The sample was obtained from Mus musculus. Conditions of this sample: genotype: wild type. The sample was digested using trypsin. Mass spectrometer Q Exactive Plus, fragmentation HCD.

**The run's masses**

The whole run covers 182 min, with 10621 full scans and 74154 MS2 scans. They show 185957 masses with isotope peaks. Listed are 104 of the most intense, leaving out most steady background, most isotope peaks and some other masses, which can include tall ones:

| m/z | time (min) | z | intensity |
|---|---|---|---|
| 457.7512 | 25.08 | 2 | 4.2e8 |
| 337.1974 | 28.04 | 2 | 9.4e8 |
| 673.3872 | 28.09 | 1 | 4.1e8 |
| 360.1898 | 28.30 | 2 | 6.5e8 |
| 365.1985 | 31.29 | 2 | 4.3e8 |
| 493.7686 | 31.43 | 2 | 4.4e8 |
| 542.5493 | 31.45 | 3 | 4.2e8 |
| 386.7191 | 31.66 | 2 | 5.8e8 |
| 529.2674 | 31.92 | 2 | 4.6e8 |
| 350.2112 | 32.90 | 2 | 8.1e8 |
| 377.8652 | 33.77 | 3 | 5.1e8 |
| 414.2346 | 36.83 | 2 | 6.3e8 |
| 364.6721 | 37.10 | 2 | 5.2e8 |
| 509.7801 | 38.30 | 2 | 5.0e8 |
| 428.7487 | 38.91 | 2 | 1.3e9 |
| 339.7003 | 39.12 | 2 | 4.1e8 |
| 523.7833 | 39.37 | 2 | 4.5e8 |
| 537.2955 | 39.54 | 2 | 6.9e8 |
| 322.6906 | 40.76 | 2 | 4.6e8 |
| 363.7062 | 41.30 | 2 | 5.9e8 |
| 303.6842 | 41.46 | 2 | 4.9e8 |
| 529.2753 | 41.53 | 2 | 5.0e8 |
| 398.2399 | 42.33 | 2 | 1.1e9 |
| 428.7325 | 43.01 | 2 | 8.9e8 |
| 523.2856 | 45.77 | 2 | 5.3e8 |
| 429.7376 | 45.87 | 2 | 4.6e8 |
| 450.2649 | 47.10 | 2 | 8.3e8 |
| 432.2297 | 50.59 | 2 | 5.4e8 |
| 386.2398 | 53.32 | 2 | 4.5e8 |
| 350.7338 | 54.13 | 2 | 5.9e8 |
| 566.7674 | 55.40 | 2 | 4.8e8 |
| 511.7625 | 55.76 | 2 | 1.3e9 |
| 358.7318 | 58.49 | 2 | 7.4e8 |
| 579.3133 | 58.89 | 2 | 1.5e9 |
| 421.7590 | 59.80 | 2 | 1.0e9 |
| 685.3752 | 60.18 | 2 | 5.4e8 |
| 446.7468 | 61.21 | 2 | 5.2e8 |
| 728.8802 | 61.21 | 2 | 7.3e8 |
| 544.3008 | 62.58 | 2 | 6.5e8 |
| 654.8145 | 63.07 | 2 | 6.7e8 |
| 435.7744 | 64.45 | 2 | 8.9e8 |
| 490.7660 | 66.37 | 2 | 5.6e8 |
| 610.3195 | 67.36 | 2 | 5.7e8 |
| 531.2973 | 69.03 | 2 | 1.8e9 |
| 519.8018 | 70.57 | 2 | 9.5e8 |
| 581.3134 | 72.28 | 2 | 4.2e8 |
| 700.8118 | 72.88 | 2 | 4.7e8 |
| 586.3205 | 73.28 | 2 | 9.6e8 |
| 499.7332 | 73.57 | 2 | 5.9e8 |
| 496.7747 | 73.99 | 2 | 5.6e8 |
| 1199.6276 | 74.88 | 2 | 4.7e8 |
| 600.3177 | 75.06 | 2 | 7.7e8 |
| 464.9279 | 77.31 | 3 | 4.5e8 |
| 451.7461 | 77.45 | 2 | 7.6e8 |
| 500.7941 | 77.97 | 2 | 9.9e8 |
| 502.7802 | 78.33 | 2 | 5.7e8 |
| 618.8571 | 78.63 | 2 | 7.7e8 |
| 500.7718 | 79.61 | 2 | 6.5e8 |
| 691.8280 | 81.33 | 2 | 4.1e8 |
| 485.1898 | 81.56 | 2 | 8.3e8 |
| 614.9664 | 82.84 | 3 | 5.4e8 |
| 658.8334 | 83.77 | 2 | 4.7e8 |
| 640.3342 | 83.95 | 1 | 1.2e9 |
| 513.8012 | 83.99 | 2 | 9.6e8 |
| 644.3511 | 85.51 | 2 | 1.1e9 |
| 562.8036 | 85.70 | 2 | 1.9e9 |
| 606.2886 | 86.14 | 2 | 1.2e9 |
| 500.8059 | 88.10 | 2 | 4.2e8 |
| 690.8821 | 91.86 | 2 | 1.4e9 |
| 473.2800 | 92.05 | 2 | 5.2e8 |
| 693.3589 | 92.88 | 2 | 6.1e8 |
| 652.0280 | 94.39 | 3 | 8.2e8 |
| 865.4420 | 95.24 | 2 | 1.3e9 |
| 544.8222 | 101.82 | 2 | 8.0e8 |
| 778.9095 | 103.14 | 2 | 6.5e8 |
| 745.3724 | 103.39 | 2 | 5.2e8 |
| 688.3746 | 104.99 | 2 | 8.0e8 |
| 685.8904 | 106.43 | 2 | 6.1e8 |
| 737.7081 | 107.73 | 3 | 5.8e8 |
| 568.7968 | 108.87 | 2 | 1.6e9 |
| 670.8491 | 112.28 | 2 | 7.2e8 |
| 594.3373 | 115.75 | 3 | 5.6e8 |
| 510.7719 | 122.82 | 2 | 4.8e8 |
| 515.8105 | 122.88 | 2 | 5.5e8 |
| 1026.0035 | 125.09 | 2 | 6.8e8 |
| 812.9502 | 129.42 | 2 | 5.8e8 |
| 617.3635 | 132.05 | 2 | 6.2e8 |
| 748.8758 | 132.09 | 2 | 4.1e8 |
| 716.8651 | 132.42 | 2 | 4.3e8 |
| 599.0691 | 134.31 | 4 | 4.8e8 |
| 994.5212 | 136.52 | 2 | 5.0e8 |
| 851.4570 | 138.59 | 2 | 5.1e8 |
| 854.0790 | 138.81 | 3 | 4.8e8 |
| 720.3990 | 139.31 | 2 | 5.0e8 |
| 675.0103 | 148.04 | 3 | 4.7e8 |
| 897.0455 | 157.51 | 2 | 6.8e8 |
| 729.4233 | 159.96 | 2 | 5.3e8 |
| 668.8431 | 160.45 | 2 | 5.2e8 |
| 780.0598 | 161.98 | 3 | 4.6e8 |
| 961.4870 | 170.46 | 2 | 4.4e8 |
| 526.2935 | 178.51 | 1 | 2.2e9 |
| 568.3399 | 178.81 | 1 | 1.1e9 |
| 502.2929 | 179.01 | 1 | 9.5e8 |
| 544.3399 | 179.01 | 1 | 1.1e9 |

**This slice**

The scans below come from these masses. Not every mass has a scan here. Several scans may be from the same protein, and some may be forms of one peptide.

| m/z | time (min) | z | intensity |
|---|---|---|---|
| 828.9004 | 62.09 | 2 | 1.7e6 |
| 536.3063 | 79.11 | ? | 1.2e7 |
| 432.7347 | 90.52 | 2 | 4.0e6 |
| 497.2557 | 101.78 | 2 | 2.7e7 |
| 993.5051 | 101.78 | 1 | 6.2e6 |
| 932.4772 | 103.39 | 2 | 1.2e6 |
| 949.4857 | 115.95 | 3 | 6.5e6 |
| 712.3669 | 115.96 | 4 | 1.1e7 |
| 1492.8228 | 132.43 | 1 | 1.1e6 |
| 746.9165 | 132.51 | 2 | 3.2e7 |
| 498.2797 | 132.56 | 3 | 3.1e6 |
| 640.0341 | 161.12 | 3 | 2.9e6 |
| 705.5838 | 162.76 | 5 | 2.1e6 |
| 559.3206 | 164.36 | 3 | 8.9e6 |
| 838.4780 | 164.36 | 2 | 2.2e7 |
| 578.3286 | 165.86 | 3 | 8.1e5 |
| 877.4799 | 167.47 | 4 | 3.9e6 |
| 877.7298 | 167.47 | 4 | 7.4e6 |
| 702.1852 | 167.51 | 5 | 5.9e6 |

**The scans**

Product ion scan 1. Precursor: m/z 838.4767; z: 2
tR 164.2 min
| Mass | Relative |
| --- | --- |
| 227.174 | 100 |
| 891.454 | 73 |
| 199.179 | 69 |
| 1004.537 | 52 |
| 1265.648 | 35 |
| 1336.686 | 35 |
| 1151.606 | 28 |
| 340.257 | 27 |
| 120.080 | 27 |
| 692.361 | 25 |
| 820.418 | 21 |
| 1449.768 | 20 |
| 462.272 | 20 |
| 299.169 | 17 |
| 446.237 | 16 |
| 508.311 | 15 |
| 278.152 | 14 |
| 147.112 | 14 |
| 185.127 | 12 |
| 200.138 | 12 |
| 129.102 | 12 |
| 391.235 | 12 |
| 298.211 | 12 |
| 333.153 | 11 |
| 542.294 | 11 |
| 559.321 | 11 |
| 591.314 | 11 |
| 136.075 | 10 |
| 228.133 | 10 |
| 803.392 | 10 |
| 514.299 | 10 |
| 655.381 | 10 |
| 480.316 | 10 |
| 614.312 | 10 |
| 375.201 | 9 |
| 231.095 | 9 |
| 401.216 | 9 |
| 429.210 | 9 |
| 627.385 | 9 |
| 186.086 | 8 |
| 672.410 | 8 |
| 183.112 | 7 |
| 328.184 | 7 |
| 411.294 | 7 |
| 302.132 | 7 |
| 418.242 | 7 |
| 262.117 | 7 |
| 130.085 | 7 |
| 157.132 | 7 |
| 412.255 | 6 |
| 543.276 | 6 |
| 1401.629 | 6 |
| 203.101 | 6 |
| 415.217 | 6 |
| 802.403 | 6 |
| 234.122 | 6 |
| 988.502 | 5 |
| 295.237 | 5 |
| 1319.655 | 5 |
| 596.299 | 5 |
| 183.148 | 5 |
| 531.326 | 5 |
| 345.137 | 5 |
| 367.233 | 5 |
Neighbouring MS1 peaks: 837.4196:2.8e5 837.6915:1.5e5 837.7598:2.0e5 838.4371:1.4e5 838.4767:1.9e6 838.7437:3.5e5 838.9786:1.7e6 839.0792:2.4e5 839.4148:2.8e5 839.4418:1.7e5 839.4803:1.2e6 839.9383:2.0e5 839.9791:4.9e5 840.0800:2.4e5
Labelled peaks: imm(F) at 120.080 | y1-H2O at 129.102 | y1-NH3 at 130.085 | y1 at 147.112 | internal LA-CO at 157.132 | internal LA at 185.127 | internal AN at 186.086 | a2 at 199.179 | internal TE-CO at 203.101 | b2 at 227.174 | internal TE at 231.095 | internal NF-CO at 234.122 | internal NF at 262.117 | y2 at 278.152 | internal LLA at 298.211 | internal LAN at 299.169 | internal TEA at 302.132 | internal ANF at 333.153 | b3 at 340.257 | internal NFL at 375.201 | y3 at 391.235 | b4 at 411.294 | internal LLAN at 412.255 | internal TEAL at 415.217 | internal LANF at 446.237 | y4 at 462.272 | b5-NH3 at 508.311 | y5 at 591.314 | b6-NH3 at 655.381 | b6 at 672.410 | y6 at 692.361 | y7-H2O at 802.403 | y7-NH3 at 803.392 | y7 at 820.418 | y8 at 891.454 | y9 at 1004.537 | y10 at 1151.606 | y11 at 1265.648 | y12-NH3 at 1319.655 | y12 at 1336.686 | y13 at 1449.768
Peptide: ILLANFLAQTEALMK (99%)
Source protein: Glucose-6-phosphate isomerase (Gpi, P06745)

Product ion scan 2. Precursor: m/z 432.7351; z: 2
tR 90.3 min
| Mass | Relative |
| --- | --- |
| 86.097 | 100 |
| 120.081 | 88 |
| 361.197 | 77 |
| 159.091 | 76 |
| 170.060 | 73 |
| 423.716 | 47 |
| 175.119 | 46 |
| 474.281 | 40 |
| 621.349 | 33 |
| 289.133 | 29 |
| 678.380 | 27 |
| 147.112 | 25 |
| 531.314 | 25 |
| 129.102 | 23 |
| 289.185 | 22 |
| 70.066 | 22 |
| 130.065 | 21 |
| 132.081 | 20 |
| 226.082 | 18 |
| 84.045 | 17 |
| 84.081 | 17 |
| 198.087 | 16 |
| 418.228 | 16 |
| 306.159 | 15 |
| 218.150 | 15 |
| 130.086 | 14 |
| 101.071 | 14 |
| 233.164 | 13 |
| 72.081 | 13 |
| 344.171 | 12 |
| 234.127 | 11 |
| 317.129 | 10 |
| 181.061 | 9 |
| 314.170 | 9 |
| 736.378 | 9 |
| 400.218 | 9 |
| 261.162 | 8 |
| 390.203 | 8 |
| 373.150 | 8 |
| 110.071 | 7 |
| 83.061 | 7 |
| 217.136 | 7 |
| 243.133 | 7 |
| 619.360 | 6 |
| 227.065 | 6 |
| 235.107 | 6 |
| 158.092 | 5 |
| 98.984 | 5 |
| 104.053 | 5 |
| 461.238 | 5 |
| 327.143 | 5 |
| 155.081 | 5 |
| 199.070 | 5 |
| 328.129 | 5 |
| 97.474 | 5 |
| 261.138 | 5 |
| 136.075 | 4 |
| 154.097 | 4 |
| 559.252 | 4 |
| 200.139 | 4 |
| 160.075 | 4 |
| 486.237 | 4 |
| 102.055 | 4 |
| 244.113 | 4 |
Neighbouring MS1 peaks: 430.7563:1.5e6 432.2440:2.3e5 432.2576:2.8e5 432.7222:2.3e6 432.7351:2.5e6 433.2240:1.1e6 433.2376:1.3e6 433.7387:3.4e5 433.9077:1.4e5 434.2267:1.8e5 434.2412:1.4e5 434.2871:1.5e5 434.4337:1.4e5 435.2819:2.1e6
Labelled peaks: imm(E-H2O) at 84.045 | imm(K-NH3) at 84.081 | imm(L/I) at 86.097 | imm(E) at 102.055 | imm(F) at 120.081 | y1-H2O at 129.102 | y1-NH3 at 130.086 | y1 at 147.112 | imm(W) at 159.091 | y2-H2O at 200.139 | y2 at 218.150 | y3 at 289.185 | a2 at 306.159 | internal LEA at 314.170 | internal FLE at 390.203 | y4-H2O at 400.218 | y4 at 418.228 | internal FLEA at 461.238 | y5 at 531.314 | y6 at 678.380
Peptide: WFLEAAK (99%)
Source protein: Glucose-6-phosphate isomerase (Gpi, P06745)

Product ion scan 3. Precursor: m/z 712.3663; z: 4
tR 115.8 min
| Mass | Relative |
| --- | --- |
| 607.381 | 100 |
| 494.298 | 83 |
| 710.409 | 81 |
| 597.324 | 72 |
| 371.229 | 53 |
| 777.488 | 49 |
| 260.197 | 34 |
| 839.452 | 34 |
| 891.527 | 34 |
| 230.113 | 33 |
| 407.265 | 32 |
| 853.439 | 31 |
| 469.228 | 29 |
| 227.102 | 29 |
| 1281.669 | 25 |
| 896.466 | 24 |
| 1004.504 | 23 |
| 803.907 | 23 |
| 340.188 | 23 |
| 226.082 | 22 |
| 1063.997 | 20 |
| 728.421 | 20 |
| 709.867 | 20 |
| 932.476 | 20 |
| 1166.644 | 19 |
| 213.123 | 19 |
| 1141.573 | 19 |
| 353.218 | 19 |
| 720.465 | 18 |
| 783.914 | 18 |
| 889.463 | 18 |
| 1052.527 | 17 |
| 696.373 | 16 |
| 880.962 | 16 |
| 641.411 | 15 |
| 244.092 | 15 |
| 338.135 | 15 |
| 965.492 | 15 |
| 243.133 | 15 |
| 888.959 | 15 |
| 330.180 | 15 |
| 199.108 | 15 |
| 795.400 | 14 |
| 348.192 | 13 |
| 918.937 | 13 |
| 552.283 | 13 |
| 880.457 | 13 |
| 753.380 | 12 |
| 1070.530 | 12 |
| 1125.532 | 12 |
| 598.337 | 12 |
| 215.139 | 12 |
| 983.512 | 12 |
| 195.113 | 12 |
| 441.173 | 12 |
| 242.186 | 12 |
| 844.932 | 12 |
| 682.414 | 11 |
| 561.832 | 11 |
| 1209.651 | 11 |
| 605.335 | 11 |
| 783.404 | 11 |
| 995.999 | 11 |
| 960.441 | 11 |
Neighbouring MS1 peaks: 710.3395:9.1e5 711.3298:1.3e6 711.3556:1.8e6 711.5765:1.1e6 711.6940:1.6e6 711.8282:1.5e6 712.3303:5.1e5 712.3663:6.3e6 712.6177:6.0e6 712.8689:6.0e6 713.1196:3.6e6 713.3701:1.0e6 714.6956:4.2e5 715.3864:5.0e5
Labelled peaks: internal EP-CO at 199.108 | internal IE-CO at 215.139 | internal EP at 227.102 | b2 at 242.186 | internal IE at 243.133 | y2 at 260.197 | internal ISF-H2O at 330.180 | internal IEP at 340.188 | internal ISF at 348.192 | b3-H2O at 353.218 | b3 at 371.229 | y3 at 407.265 | internal TSHD at 441.173 | internal IEPE at 469.228 | y4 at 494.298 | b5 at 597.324 | y5 at 607.381 | a6 at 682.414 | y13(2+) at 709.867 | b6 at 710.409 | y6 at 720.465 | y14(2+) at 753.380 | y7 at 777.488 | y15-NH3(2+) at 795.400 | y15(2+) at 803.907 | b7 at 839.452 | y16-NH3(2+) at 844.932 | y16(2+) at 853.439 | y17(2+) at 888.959 | y17(2+) isotope at 889.463 | y8 at 891.527 | b8 at 896.466 | b18-H2O(2+) at 918.937 | y18(2+) at 932.476 | b9-H2O at 965.492 | b9 at 983.512 | y20(2+) at 1004.504 | b10-H2O at 1052.527 | b21(2+) at 1063.997 | b10 at 1070.530 | b11 at 1141.573 | y11 at 1166.644 | y12 at 1281.669
Peptide: KIEPELEGSSAVTSHDSSTNGLISFIK (99%)
Source protein: Glucose-6-phosphate isomerase (Gpi, P06745)

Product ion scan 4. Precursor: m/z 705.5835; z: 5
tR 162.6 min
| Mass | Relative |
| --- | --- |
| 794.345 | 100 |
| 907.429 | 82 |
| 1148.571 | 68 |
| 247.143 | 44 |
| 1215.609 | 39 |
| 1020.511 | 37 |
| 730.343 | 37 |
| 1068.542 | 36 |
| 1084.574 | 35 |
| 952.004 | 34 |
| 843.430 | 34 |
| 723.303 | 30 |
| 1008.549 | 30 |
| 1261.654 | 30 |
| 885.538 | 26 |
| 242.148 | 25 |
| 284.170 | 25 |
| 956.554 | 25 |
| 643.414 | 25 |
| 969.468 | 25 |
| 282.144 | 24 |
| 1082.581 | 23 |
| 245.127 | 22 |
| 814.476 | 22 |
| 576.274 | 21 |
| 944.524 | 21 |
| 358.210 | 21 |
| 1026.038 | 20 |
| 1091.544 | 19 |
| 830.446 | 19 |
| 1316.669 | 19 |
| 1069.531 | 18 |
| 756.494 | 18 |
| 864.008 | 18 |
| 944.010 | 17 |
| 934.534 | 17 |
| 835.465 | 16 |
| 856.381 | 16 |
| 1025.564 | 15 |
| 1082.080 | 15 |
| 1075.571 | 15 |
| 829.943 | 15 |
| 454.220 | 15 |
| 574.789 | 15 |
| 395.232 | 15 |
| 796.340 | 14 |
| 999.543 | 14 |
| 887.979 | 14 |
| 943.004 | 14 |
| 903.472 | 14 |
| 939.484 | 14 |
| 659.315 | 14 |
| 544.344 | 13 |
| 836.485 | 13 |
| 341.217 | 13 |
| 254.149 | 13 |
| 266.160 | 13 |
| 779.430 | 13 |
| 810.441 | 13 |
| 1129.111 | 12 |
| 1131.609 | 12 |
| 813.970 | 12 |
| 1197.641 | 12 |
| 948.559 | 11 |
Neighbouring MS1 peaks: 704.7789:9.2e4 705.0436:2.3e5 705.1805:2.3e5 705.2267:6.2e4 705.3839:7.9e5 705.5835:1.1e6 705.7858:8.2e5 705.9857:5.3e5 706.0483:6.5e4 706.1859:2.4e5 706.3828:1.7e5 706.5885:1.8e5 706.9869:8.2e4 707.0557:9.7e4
Labelled peaks: internal LGA at 242.148 | b2 at 247.143 | y2-H2O at 266.160 | y2 at 284.170 | internal PFI at 358.210 | y7(2+) at 454.220 | y10(2+) at 574.789 | y4 at 576.274 | y5-CH4SO at 659.315 | y5 at 723.303 | y6-CH4SO at 730.343 | y6 at 794.345 | y7-CH4SO at 843.430 | y7 at 907.429 | b17-H2O(2+) at 944.010 | y8 at 1020.511 | y10-CH4SO at 1084.574 | y9 at 1091.544 | b20(2+) at 1131.609 | y10 at 1148.571 | b11 at 1215.609 | y11 at 1261.654
Peptide: VFEGNRPTNSIVFTKLTPFILGALIAM[Oxidation]YEHK selected as M+1 (90%)
Source protein: Glucose-6-phosphate isomerase (Gpi, P06745)

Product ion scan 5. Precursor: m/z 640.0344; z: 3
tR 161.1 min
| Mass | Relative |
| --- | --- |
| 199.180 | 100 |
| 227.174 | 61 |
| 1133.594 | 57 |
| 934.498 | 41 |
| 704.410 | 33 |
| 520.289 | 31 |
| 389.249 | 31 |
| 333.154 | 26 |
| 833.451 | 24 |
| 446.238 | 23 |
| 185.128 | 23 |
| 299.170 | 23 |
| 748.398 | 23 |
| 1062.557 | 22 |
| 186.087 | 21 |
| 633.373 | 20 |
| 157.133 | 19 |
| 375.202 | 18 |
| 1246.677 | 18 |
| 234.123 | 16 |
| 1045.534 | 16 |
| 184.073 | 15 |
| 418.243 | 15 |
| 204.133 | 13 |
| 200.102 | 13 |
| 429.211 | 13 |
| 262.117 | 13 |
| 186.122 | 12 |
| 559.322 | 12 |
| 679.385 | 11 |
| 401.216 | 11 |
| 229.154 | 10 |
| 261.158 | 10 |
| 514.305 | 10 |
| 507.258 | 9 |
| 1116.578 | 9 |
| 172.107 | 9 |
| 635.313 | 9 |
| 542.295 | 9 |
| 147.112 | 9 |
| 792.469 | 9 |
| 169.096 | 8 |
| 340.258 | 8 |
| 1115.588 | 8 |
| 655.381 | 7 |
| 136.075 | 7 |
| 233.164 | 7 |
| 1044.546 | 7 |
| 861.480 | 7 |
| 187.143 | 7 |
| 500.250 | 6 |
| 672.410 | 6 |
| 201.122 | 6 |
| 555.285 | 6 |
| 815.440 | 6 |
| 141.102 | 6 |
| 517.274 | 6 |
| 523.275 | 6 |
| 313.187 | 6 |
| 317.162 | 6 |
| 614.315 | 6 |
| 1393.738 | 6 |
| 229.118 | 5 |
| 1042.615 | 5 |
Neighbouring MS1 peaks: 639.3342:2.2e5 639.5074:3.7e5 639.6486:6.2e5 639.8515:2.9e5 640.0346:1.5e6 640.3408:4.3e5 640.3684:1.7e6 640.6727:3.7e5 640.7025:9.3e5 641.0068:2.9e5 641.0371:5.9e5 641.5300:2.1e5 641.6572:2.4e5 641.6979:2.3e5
Against scan 1, this peptide measures about 242.14 Da heavier. The peaks in common include that scan's b2, b3, b6 and y1. Shifted by that mass: scan 1's y2 to 520.289 (y4 here), y3 to 633.373 (y5 here), y4 to 704.410 (y6 here), y5 to 833.451 (y7 here), y6 to 934.498 (y8 here).
Labelled peaks: y1 at 147.112 | internal LA-CO at 157.133 | internal AQ-CO at 172.107 | internal LA at 185.128 | internal AN at 186.087 | y2-H2O at 186.122 | a2 at 199.180 | internal AQ at 200.102 | y2 at 204.133 | b2 at 227.174 | internal FL-CO at 233.164 | internal NF-CO at 234.123 | internal FL at 261.158 | internal NF at 262.117 | internal LAN at 299.170 | internal LAQ at 313.187 | internal MK[Carbamidomethyl] at 317.162 | internal ANF at 333.154 | b3 at 340.258 | internal NFL at 375.202 | y3 at 389.249 | internal LANF at 446.238 | y4 at 520.289 | y5 at 633.373 | b6-NH3 at 655.381 | b6 at 672.410 | y6 at 704.410 | y7-H2O at 815.440 | y7 at 833.451 | y8 at 934.498 | y9-H2O at 1044.546 | y9-NH3 at 1045.534 | y9 at 1062.557 | y10-H2O at 1115.588 | y10 at 1133.594 | y11 at 1246.677 | y12 at 1393.738
Peptide: ILLANFLAQTEALMK[Carbamidomethyl]GK (70%); else ILLANFLAQTEALMKGK[Carbamidomethyl] (5%)
Positional isomers that this scan does not fully resolve.
Source protein: Glucose-6-phosphate isomerase (Gpi, P06745), if the peptide is right

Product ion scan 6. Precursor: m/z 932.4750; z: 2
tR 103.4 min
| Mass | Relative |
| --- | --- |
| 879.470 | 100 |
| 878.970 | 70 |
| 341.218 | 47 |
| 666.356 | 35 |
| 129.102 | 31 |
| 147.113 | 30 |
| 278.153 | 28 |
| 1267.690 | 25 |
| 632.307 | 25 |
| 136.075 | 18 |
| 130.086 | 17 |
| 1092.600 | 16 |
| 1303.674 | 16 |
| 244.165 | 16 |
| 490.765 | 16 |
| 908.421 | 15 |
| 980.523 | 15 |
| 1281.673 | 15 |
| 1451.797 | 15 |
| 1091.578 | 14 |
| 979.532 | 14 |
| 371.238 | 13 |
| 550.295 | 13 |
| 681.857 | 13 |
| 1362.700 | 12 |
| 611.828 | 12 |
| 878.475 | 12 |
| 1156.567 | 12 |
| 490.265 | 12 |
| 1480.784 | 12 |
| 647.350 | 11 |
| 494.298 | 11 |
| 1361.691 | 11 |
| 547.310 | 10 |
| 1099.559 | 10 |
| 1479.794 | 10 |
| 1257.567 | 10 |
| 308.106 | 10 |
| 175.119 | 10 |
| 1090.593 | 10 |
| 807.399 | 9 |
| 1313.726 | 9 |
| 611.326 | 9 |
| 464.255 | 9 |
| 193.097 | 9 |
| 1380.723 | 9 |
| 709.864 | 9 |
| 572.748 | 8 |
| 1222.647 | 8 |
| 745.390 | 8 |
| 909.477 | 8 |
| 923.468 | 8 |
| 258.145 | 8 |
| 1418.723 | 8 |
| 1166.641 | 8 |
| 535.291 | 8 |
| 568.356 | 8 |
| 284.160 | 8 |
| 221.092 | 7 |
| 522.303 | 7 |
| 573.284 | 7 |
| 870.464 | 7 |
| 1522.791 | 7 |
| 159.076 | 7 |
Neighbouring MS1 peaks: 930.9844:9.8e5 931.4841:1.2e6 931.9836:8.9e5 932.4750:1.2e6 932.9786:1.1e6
Against scan 3, the neutral mass is about 982.50 Da lighter. The peaks in common include scan 3's y4, y11, y12 and y13(2+). Shifted by that mass, divided by the ion's charge: scan 3's b11 to 159.076 (b2 here), b21(2+) to 572.748 (b12(2+) here).
Labelled peaks: y1-H2O at 129.102 | y1-NH3 at 130.086 | y1 at 147.113 | b2 at 159.076 | b3 at 258.145 | y4 at 494.298 | b12(2+) at 572.748 | y13(2+) at 709.864 | precursor-H2O(2+) at 923.468 | y11 at 1166.641 | b13 at 1257.567 | y12 at 1281.673 | y13 at 1418.723
Peptide: SAVTSHDSSTNGLISFIK (90%)
Source protein: Glucose-6-phosphate isomerase (Gpi, P06745)

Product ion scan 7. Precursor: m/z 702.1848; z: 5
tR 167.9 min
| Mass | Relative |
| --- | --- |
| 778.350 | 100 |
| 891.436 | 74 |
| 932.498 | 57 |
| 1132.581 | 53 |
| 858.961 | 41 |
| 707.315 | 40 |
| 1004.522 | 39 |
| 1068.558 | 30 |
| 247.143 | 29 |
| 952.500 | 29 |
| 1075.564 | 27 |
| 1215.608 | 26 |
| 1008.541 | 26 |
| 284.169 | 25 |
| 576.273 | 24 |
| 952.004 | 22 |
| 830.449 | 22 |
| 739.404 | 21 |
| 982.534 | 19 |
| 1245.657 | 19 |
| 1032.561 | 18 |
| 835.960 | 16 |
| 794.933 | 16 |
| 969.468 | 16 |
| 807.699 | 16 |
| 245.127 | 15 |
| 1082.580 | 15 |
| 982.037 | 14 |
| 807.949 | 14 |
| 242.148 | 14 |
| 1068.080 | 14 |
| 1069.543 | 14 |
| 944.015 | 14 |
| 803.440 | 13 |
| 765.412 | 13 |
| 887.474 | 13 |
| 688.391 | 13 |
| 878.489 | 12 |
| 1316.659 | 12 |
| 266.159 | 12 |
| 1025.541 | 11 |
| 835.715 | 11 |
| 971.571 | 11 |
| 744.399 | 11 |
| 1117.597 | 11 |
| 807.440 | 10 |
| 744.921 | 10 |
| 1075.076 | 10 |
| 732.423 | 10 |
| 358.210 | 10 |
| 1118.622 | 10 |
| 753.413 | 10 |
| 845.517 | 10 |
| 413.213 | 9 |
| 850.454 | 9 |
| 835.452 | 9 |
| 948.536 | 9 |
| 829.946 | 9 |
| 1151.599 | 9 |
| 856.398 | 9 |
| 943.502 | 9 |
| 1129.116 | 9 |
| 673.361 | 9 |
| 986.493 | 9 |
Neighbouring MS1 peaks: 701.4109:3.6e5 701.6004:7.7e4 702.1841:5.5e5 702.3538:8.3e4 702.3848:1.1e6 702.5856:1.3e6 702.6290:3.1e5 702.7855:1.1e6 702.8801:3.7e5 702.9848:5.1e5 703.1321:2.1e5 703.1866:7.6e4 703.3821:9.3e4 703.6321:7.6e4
Labelled peaks: internal LGA at 242.148 | internal PF at 245.127 | b2 at 247.143 | y2-H2O at 266.159 | y2 at 284.169 | internal PFI at 358.210 | y3 at 413.213 | y4 at 576.273 | y5 at 707.315 | y13-H2O(2+) at 744.399 | y13(2+) at 753.413 | y6 at 778.350 | y7 at 891.436 | b17-H2O(2+) at 944.015 | y8-H2O at 986.493 | y8 at 1004.522 | b19(2+) at 1075.076 | y9 at 1075.564 | y10 at 1132.581 | b11 at 1215.608 | y11 at 1245.657
Peptide: VFEGNRPTNSIVFTKLTPFILGALIAMYEHK (90%)
Source protein: Glucose-6-phosphate isomerase (Gpi, P06745)

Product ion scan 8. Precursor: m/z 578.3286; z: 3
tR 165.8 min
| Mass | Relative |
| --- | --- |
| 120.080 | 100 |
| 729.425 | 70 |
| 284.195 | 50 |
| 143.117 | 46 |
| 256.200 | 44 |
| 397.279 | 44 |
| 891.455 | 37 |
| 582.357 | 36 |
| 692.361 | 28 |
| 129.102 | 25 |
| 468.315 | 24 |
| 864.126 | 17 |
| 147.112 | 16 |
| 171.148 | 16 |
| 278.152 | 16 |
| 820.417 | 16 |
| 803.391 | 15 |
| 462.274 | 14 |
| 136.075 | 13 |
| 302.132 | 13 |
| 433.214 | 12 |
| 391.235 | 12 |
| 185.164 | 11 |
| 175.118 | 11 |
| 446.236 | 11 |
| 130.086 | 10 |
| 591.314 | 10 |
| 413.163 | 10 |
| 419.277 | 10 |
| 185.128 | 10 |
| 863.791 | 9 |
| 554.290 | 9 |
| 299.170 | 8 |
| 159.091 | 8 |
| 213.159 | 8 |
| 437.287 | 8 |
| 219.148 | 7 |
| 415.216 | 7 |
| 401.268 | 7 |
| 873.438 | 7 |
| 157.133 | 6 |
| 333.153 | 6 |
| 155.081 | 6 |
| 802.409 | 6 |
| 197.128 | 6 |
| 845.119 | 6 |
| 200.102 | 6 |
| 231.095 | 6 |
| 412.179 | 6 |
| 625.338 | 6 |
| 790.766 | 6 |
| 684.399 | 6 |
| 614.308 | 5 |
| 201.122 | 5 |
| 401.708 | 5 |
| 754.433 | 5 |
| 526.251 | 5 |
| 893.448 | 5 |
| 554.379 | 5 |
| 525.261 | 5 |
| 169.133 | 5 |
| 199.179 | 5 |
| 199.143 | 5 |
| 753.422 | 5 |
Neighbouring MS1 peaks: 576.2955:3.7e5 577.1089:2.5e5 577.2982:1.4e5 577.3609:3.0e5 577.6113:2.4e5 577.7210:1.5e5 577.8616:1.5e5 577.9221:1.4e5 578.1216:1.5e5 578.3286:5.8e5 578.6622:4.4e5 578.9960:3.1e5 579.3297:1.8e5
Relative to scan 1, this peptide measures about 57.03 Da heavier. The peaks in common include that scan's y1, y2, y3, y4, y5, y6, y7 and y8. Shifted by that mass: scan 1's b2 to 284.195, b3 to 397.279, b4 to 468.315, b6 to 729.425.
Labelled peaks: imm(F) at 120.080 | y1-H2O at 129.102 | y1-NH3 at 130.086 | a1 at 143.117 | y1 at 147.112 | internal LA-CO at 157.133 | internal LA at 185.128 | internal AQ at 200.102 | internal TE at 231.095 | a2 at 256.200 | y2 at 278.152 | b2 at 284.195 | internal LAN at 299.170 | internal TEA at 302.132 | internal ANF at 333.153 | y3 at 391.235 | b3 at 397.279 | y7-H2O(2+) at 401.708 | internal TEAL at 415.216 | y12(3+) at 446.236 | y4 at 462.274 | b4 at 468.315 | b5 at 582.357 | y5 at 591.314 | y6 at 692.361 | b6 at 729.425 | y7-H2O at 802.409 | y7-NH3 at 803.391 | y7 at 820.417 | y8-H2O at 873.438 | y8 at 891.455
Peptide: [Carbamidomethyl]-ILLANFLAQTEALMK (75%)
Source protein: Glucose-6-phosphate isomerase (Gpi, P06745), if the peptide is right

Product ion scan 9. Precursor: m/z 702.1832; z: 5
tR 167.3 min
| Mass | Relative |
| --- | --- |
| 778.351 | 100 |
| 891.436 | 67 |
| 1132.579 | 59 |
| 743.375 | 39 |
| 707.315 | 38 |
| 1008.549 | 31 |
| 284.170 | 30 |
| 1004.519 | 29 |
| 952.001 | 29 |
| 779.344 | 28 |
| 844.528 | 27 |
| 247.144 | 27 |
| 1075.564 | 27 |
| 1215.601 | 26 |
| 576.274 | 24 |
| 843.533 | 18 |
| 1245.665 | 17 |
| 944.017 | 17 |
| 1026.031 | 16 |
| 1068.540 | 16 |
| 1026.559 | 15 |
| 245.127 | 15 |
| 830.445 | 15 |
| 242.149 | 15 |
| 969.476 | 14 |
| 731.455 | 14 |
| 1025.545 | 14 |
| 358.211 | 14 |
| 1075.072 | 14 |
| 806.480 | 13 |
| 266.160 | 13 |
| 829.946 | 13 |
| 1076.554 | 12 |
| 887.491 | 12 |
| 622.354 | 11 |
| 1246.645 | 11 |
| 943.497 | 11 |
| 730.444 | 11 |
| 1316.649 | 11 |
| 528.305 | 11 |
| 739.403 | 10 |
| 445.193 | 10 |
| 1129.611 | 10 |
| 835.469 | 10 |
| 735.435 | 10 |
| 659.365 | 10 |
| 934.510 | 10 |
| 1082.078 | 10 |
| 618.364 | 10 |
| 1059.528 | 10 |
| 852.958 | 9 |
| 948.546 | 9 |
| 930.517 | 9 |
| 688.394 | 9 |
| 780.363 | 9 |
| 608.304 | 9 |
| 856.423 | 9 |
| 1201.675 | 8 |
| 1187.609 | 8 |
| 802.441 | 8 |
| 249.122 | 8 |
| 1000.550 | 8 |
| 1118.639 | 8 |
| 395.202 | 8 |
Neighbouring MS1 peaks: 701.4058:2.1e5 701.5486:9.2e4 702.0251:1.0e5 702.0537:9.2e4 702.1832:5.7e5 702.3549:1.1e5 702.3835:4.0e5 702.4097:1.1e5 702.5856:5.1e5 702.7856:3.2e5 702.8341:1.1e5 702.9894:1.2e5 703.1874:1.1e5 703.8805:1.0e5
The same precursor as scan 7. Recurring here: scan 7's y4, y5, y6, y7, y8, y9, y10 and y11.
Labelled peaks: internal LGA at 242.149 | internal PF at 245.127 | b2 at 247.144 | internal FT at 249.122 | y2-H2O at 266.160 | y2 at 284.170 | internal PFI at 358.211 | y3-H2O at 395.202 | y4 at 576.274 | b11(2+) at 608.304 | y5 at 707.315 | y6 at 778.351 | y7 at 891.436 | b17-H2O(2+) at 944.017 | y8 at 1004.519 | b19(2+) at 1075.072 | y9 at 1075.564 | y10 at 1132.579 | a11 at 1187.609 | b11 at 1215.601 | y11 at 1245.665
Peptide: VFEGNRPTNSIVFTKLTPFILGALIAMYEHK (90%)
Source protein: Glucose-6-phosphate isomerase (Gpi, P06745)

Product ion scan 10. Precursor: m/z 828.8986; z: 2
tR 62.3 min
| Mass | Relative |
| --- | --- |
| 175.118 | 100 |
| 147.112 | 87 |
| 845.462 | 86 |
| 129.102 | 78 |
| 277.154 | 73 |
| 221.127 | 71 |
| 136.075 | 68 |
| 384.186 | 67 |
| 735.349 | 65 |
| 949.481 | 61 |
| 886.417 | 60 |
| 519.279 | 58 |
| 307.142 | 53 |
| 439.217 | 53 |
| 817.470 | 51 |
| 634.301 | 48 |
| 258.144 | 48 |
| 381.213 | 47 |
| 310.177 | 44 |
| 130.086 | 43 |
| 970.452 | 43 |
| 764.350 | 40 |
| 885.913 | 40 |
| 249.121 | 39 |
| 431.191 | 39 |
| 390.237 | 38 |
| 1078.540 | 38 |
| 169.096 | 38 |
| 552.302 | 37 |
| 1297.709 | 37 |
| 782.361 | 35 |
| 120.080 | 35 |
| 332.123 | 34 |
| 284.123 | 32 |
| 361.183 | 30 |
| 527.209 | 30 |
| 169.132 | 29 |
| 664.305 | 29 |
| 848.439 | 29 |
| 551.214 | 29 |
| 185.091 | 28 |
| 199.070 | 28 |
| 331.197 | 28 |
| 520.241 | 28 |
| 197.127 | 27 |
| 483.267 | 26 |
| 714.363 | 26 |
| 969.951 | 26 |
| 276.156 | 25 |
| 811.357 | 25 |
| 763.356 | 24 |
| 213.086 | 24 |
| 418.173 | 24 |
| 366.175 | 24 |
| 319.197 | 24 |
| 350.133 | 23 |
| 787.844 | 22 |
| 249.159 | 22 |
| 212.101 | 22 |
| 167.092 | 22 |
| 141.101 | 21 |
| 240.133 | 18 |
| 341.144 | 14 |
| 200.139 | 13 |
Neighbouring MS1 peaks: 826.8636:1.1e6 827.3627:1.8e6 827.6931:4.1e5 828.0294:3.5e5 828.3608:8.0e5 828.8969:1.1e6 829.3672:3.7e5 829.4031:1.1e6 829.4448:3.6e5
Labelled peaks: imm(F) at 120.080 | y1-H2O at 129.102 | y1-NH3 at 130.086 | y1 at 147.112 | y2-H2O at 200.139 | a2 at 221.127 | b2 at 249.121 | y3 at 319.197 | y5 at 519.279 | y6 at 634.301 | y7 at 735.349 | y8 at 848.439 | y9 at 949.481 | y10 at 1078.540
Peptide: TFTTQETITN[Deamidated]AETAK (99%)
Source protein: Glucose-6-phosphate isomerase (Gpi, P06745)

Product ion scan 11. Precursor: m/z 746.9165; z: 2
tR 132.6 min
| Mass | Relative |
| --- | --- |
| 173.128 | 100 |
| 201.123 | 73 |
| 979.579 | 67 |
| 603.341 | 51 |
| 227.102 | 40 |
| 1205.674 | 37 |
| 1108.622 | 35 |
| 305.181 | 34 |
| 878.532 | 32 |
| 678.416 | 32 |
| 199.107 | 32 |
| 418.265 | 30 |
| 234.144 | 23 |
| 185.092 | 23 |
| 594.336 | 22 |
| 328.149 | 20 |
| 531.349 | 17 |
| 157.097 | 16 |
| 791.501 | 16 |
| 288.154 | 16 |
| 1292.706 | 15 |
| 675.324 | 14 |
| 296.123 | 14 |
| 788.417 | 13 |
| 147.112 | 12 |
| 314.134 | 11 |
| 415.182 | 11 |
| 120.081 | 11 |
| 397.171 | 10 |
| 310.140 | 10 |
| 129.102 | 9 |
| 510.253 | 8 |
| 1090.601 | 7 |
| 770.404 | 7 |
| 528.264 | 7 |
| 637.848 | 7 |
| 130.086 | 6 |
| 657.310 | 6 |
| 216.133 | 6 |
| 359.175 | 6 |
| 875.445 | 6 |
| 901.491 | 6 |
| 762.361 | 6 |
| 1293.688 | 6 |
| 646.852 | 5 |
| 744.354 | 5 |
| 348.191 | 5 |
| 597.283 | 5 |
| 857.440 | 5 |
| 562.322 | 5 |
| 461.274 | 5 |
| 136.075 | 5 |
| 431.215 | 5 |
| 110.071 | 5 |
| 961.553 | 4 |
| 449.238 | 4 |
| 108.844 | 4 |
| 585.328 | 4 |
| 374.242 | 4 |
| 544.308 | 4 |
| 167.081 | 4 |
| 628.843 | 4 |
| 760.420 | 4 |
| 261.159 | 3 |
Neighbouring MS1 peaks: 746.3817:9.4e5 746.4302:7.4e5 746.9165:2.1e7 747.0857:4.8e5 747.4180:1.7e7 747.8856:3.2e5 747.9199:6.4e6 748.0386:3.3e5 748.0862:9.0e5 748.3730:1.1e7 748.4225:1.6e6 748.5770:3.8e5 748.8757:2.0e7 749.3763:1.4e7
Labelled peaks: imm(F) at 120.081 | y1-H2O at 129.102 | y1-NH3 at 130.086 | y1 at 147.112 | internal SP-CO at 157.097 | internal SP-H2O at 167.081 | a2 at 173.128 | internal SP at 185.092 | internal PE-CO at 199.107 | b2 at 201.123 | y2-H2O at 216.133 | internal PE at 227.102 | y2 at 234.144 | internal LF at 261.159 | b3 at 288.154 | internal SPE-H2O at 296.123 | y3 at 305.181 | internal PET-H2O at 310.140 | internal SPE at 314.134 | internal PET at 328.149 | internal SLF at 348.191 | internal LFI at 374.242 | internal SPET at 415.182 | y4 at 418.265 | internal ETSL at 431.215 | internal TSLF at 449.238 | internal SLFI at 461.274 | internal PETSL at 528.264 | y5 at 531.349 | y11-H2O(2+) at 594.336 | b6-H2O at 597.283 | y11(2+) at 603.341 | y12-H2O(2+) at 637.848 | y12(2+) at 646.852 | y6 at 678.416 | y7 at 791.501 | y8 at 878.532 | y9 at 979.579 | y10 at 1108.622 | y11 at 1205.674 | y12 at 1292.706
Peptide: SLSPETSLFIIASK (99%)
Source protein: Glucose-6-phosphate isomerase (Gpi, P06745)

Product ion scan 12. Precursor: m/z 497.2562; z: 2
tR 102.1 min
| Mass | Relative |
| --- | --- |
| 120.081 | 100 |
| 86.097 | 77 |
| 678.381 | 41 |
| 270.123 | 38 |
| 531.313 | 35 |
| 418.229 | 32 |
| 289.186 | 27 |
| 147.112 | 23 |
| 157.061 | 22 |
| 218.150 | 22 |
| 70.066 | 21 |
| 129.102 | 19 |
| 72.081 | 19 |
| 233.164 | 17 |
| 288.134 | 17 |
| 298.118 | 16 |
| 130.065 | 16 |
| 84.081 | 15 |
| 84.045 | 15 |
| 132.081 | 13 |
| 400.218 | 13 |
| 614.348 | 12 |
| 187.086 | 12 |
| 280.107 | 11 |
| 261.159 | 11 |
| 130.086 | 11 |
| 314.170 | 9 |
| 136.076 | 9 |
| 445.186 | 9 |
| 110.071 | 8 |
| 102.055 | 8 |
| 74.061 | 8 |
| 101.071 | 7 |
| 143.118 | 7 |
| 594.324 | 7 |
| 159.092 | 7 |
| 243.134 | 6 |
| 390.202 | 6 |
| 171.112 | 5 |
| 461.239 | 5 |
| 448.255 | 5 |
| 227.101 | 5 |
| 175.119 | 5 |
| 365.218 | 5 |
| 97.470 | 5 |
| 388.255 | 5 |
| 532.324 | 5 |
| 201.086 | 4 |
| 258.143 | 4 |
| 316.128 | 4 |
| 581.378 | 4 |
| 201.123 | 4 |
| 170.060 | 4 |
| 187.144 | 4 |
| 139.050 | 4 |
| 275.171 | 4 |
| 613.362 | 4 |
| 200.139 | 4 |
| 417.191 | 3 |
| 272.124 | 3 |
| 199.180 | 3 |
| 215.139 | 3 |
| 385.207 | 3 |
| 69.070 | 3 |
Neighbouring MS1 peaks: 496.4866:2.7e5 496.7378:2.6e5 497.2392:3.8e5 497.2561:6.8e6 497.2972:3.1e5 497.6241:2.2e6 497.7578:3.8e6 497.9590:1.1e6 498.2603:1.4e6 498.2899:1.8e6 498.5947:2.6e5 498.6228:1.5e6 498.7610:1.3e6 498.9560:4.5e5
Against scan 2, the neutral mass is about 129.04 Da heavier. Shared peaks include scan 2's y1, y2, y3, y4, y5 and y6.
Labelled peaks: imm(E-H2O) at 84.045 | imm(K-NH3) at 84.081 | imm(L/I) at 86.097 | a1 at 102.055 | imm(F) at 120.081 | y1-H2O at 129.102 | y1-NH3 at 130.086 | y1 at 147.112 | imm(W) at 159.092 | y2-H2O at 200.139 | internal EA at 201.086 | y2-NH3 at 201.123 | internal LE-CO at 215.139 | y2 at 218.150 | internal FL-CO at 233.164 | internal LE at 243.134 | internal FL at 261.159 | internal EAA at 272.124 | a2 at 288.134 | y3 at 289.186 | b2-H2O at 298.118 | internal LEA at 314.170 | b2 at 316.128 | internal LEAA at 385.207 | internal FLE at 390.202 | y4-H2O at 400.218 | y4 at 418.229 | b3-H2O at 445.186 | internal FLEA at 461.239 | y5 at 531.313 | y6 at 678.381
Peptide: EWFLEAAK (99%)
Source protein: Glucose-6-phosphate isomerase (Gpi, P06745)

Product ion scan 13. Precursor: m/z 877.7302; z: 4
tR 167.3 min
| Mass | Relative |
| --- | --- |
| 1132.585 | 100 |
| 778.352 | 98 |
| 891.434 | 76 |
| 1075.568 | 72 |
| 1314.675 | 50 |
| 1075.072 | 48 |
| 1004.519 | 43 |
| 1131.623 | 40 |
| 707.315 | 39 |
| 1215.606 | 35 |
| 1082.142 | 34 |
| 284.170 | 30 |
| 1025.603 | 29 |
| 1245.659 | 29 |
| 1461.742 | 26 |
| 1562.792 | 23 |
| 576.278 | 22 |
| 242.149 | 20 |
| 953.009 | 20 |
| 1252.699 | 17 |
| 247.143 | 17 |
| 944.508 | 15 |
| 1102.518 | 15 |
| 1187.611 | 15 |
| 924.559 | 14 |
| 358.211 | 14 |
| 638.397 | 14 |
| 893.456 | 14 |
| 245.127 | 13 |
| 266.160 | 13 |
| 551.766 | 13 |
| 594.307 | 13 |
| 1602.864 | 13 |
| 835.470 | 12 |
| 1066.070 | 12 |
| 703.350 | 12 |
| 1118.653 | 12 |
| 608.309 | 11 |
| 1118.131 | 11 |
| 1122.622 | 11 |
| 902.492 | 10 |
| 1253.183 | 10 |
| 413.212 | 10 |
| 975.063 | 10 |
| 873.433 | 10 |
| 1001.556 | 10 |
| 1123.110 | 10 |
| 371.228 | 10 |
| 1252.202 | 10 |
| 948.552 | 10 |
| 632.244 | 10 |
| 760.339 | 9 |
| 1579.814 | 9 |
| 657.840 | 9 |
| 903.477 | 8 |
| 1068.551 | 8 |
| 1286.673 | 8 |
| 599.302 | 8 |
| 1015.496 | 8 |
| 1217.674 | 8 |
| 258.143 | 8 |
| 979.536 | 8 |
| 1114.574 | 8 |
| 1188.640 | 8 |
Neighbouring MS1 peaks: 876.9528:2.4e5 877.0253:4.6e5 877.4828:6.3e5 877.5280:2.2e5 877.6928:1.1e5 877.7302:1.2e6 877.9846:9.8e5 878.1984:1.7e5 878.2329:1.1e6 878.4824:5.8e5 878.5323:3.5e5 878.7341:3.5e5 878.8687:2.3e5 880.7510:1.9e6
Labelled peaks: internal LGA at 242.149 | internal PF at 245.127 | b2 at 247.143 | y2-H2O at 266.160 | y2 at 284.170 | internal PFI at 358.211 | y3 at 413.212 | b10(2+) at 551.766 | y4 at 576.278 | b11-H2O(2+) at 599.302 | b11(2+) at 608.309 | b12(2+) at 657.840 | b6 at 703.350 | y5 at 707.315 | y6-H2O at 760.339 | y6 at 778.352 | y7-H2O at 873.433 | y7 at 891.434 | b16(2+) at 902.492 | b17-NH3(2+) at 944.508 | b17(2+) at 953.009 | y8 at 1004.519 | b9 at 1015.496 | b19-H2O(2+) at 1066.070 | b19(2+) at 1075.072 | y9 at 1075.568 | b10 at 1102.518 | y10-H2O at 1114.574 | b20-H2O(2+) at 1122.622 | b20-NH3(2+) at 1123.110 | b20(2+) at 1131.623 | y10 at 1132.585 | a11 at 1187.611 | b11 at 1215.606 | y11 at 1245.659 | a12 at 1286.673 | b12 at 1314.675 | b13 at 1461.742 | b14 at 1562.792 | y14 at 1602.864
Peptide: VFEGNRPTNSIVFTKLTPFILGALIAMYEHK selected as M+1 (99%)
Source protein: Glucose-6-phosphate isomerase (Gpi, P06745)

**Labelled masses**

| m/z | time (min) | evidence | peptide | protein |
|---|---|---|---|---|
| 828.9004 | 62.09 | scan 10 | TFTTQETITN[Deamidated]AETAK | Gpi |
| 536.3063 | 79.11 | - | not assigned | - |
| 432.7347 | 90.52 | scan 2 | WFLEAAK | Gpi |
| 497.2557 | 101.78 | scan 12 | EWFLEAAK | Gpi |
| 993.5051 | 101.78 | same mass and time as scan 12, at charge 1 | EWFLEAAK | Gpi |
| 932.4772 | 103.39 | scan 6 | SAVTSHDSSTNGLISFIK | Gpi |
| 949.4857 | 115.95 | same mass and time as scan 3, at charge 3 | KIEPELEGSSAVTSHDSSTNGLISFIK | Gpi |
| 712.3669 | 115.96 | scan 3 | KIEPELEGSSAVTSHDSSTNGLISFIK | Gpi |
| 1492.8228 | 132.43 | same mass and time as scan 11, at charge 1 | SLSPETSLFIIASK | Gpi |
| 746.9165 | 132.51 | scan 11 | SLSPETSLFIIASK | Gpi |
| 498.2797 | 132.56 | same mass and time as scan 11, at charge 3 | SLSPETSLFIIASK | Gpi |
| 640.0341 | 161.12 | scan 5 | ILLANFLAQTEALMK[Carbamidomethyl]GK (uncertain) | Gpi, if the peptide is right |
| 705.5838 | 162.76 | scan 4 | VFEGNRPTNSIVFTKLTPFILGALIAM[Oxidation]YEHK selected as M+1 | Gpi |
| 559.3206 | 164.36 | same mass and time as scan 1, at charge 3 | ILLANFLAQTEALMK | Gpi |
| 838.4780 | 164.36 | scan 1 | ILLANFLAQTEALMK | Gpi |
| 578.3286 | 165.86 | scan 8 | [Carbamidomethyl]-ILLANFLAQTEALMK (uncertain) | Gpi, if the peptide is right |
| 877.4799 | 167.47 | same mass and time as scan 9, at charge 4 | VFEGNRPTNSIVFTKLTPFILGALIAMYEHK | Gpi |
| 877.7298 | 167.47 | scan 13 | VFEGNRPTNSIVFTKLTPFILGALIAMYEHK selected as M+1 | Gpi |
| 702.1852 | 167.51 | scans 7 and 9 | VFEGNRPTNSIVFTKLTPFILGALIAMYEHK | Gpi |

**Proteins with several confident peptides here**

- Scans 1, 2, 3, 4, 6, 7, 9, 10, 11, 12 and 13: 8 peptides of Glucose-6-phosphate isomerase (Gpi, P06745). These scans cover residues 198-234, 424-438, 467-497 and 524-550 of its 558 residues. Scans 5 and 8 may belong here too.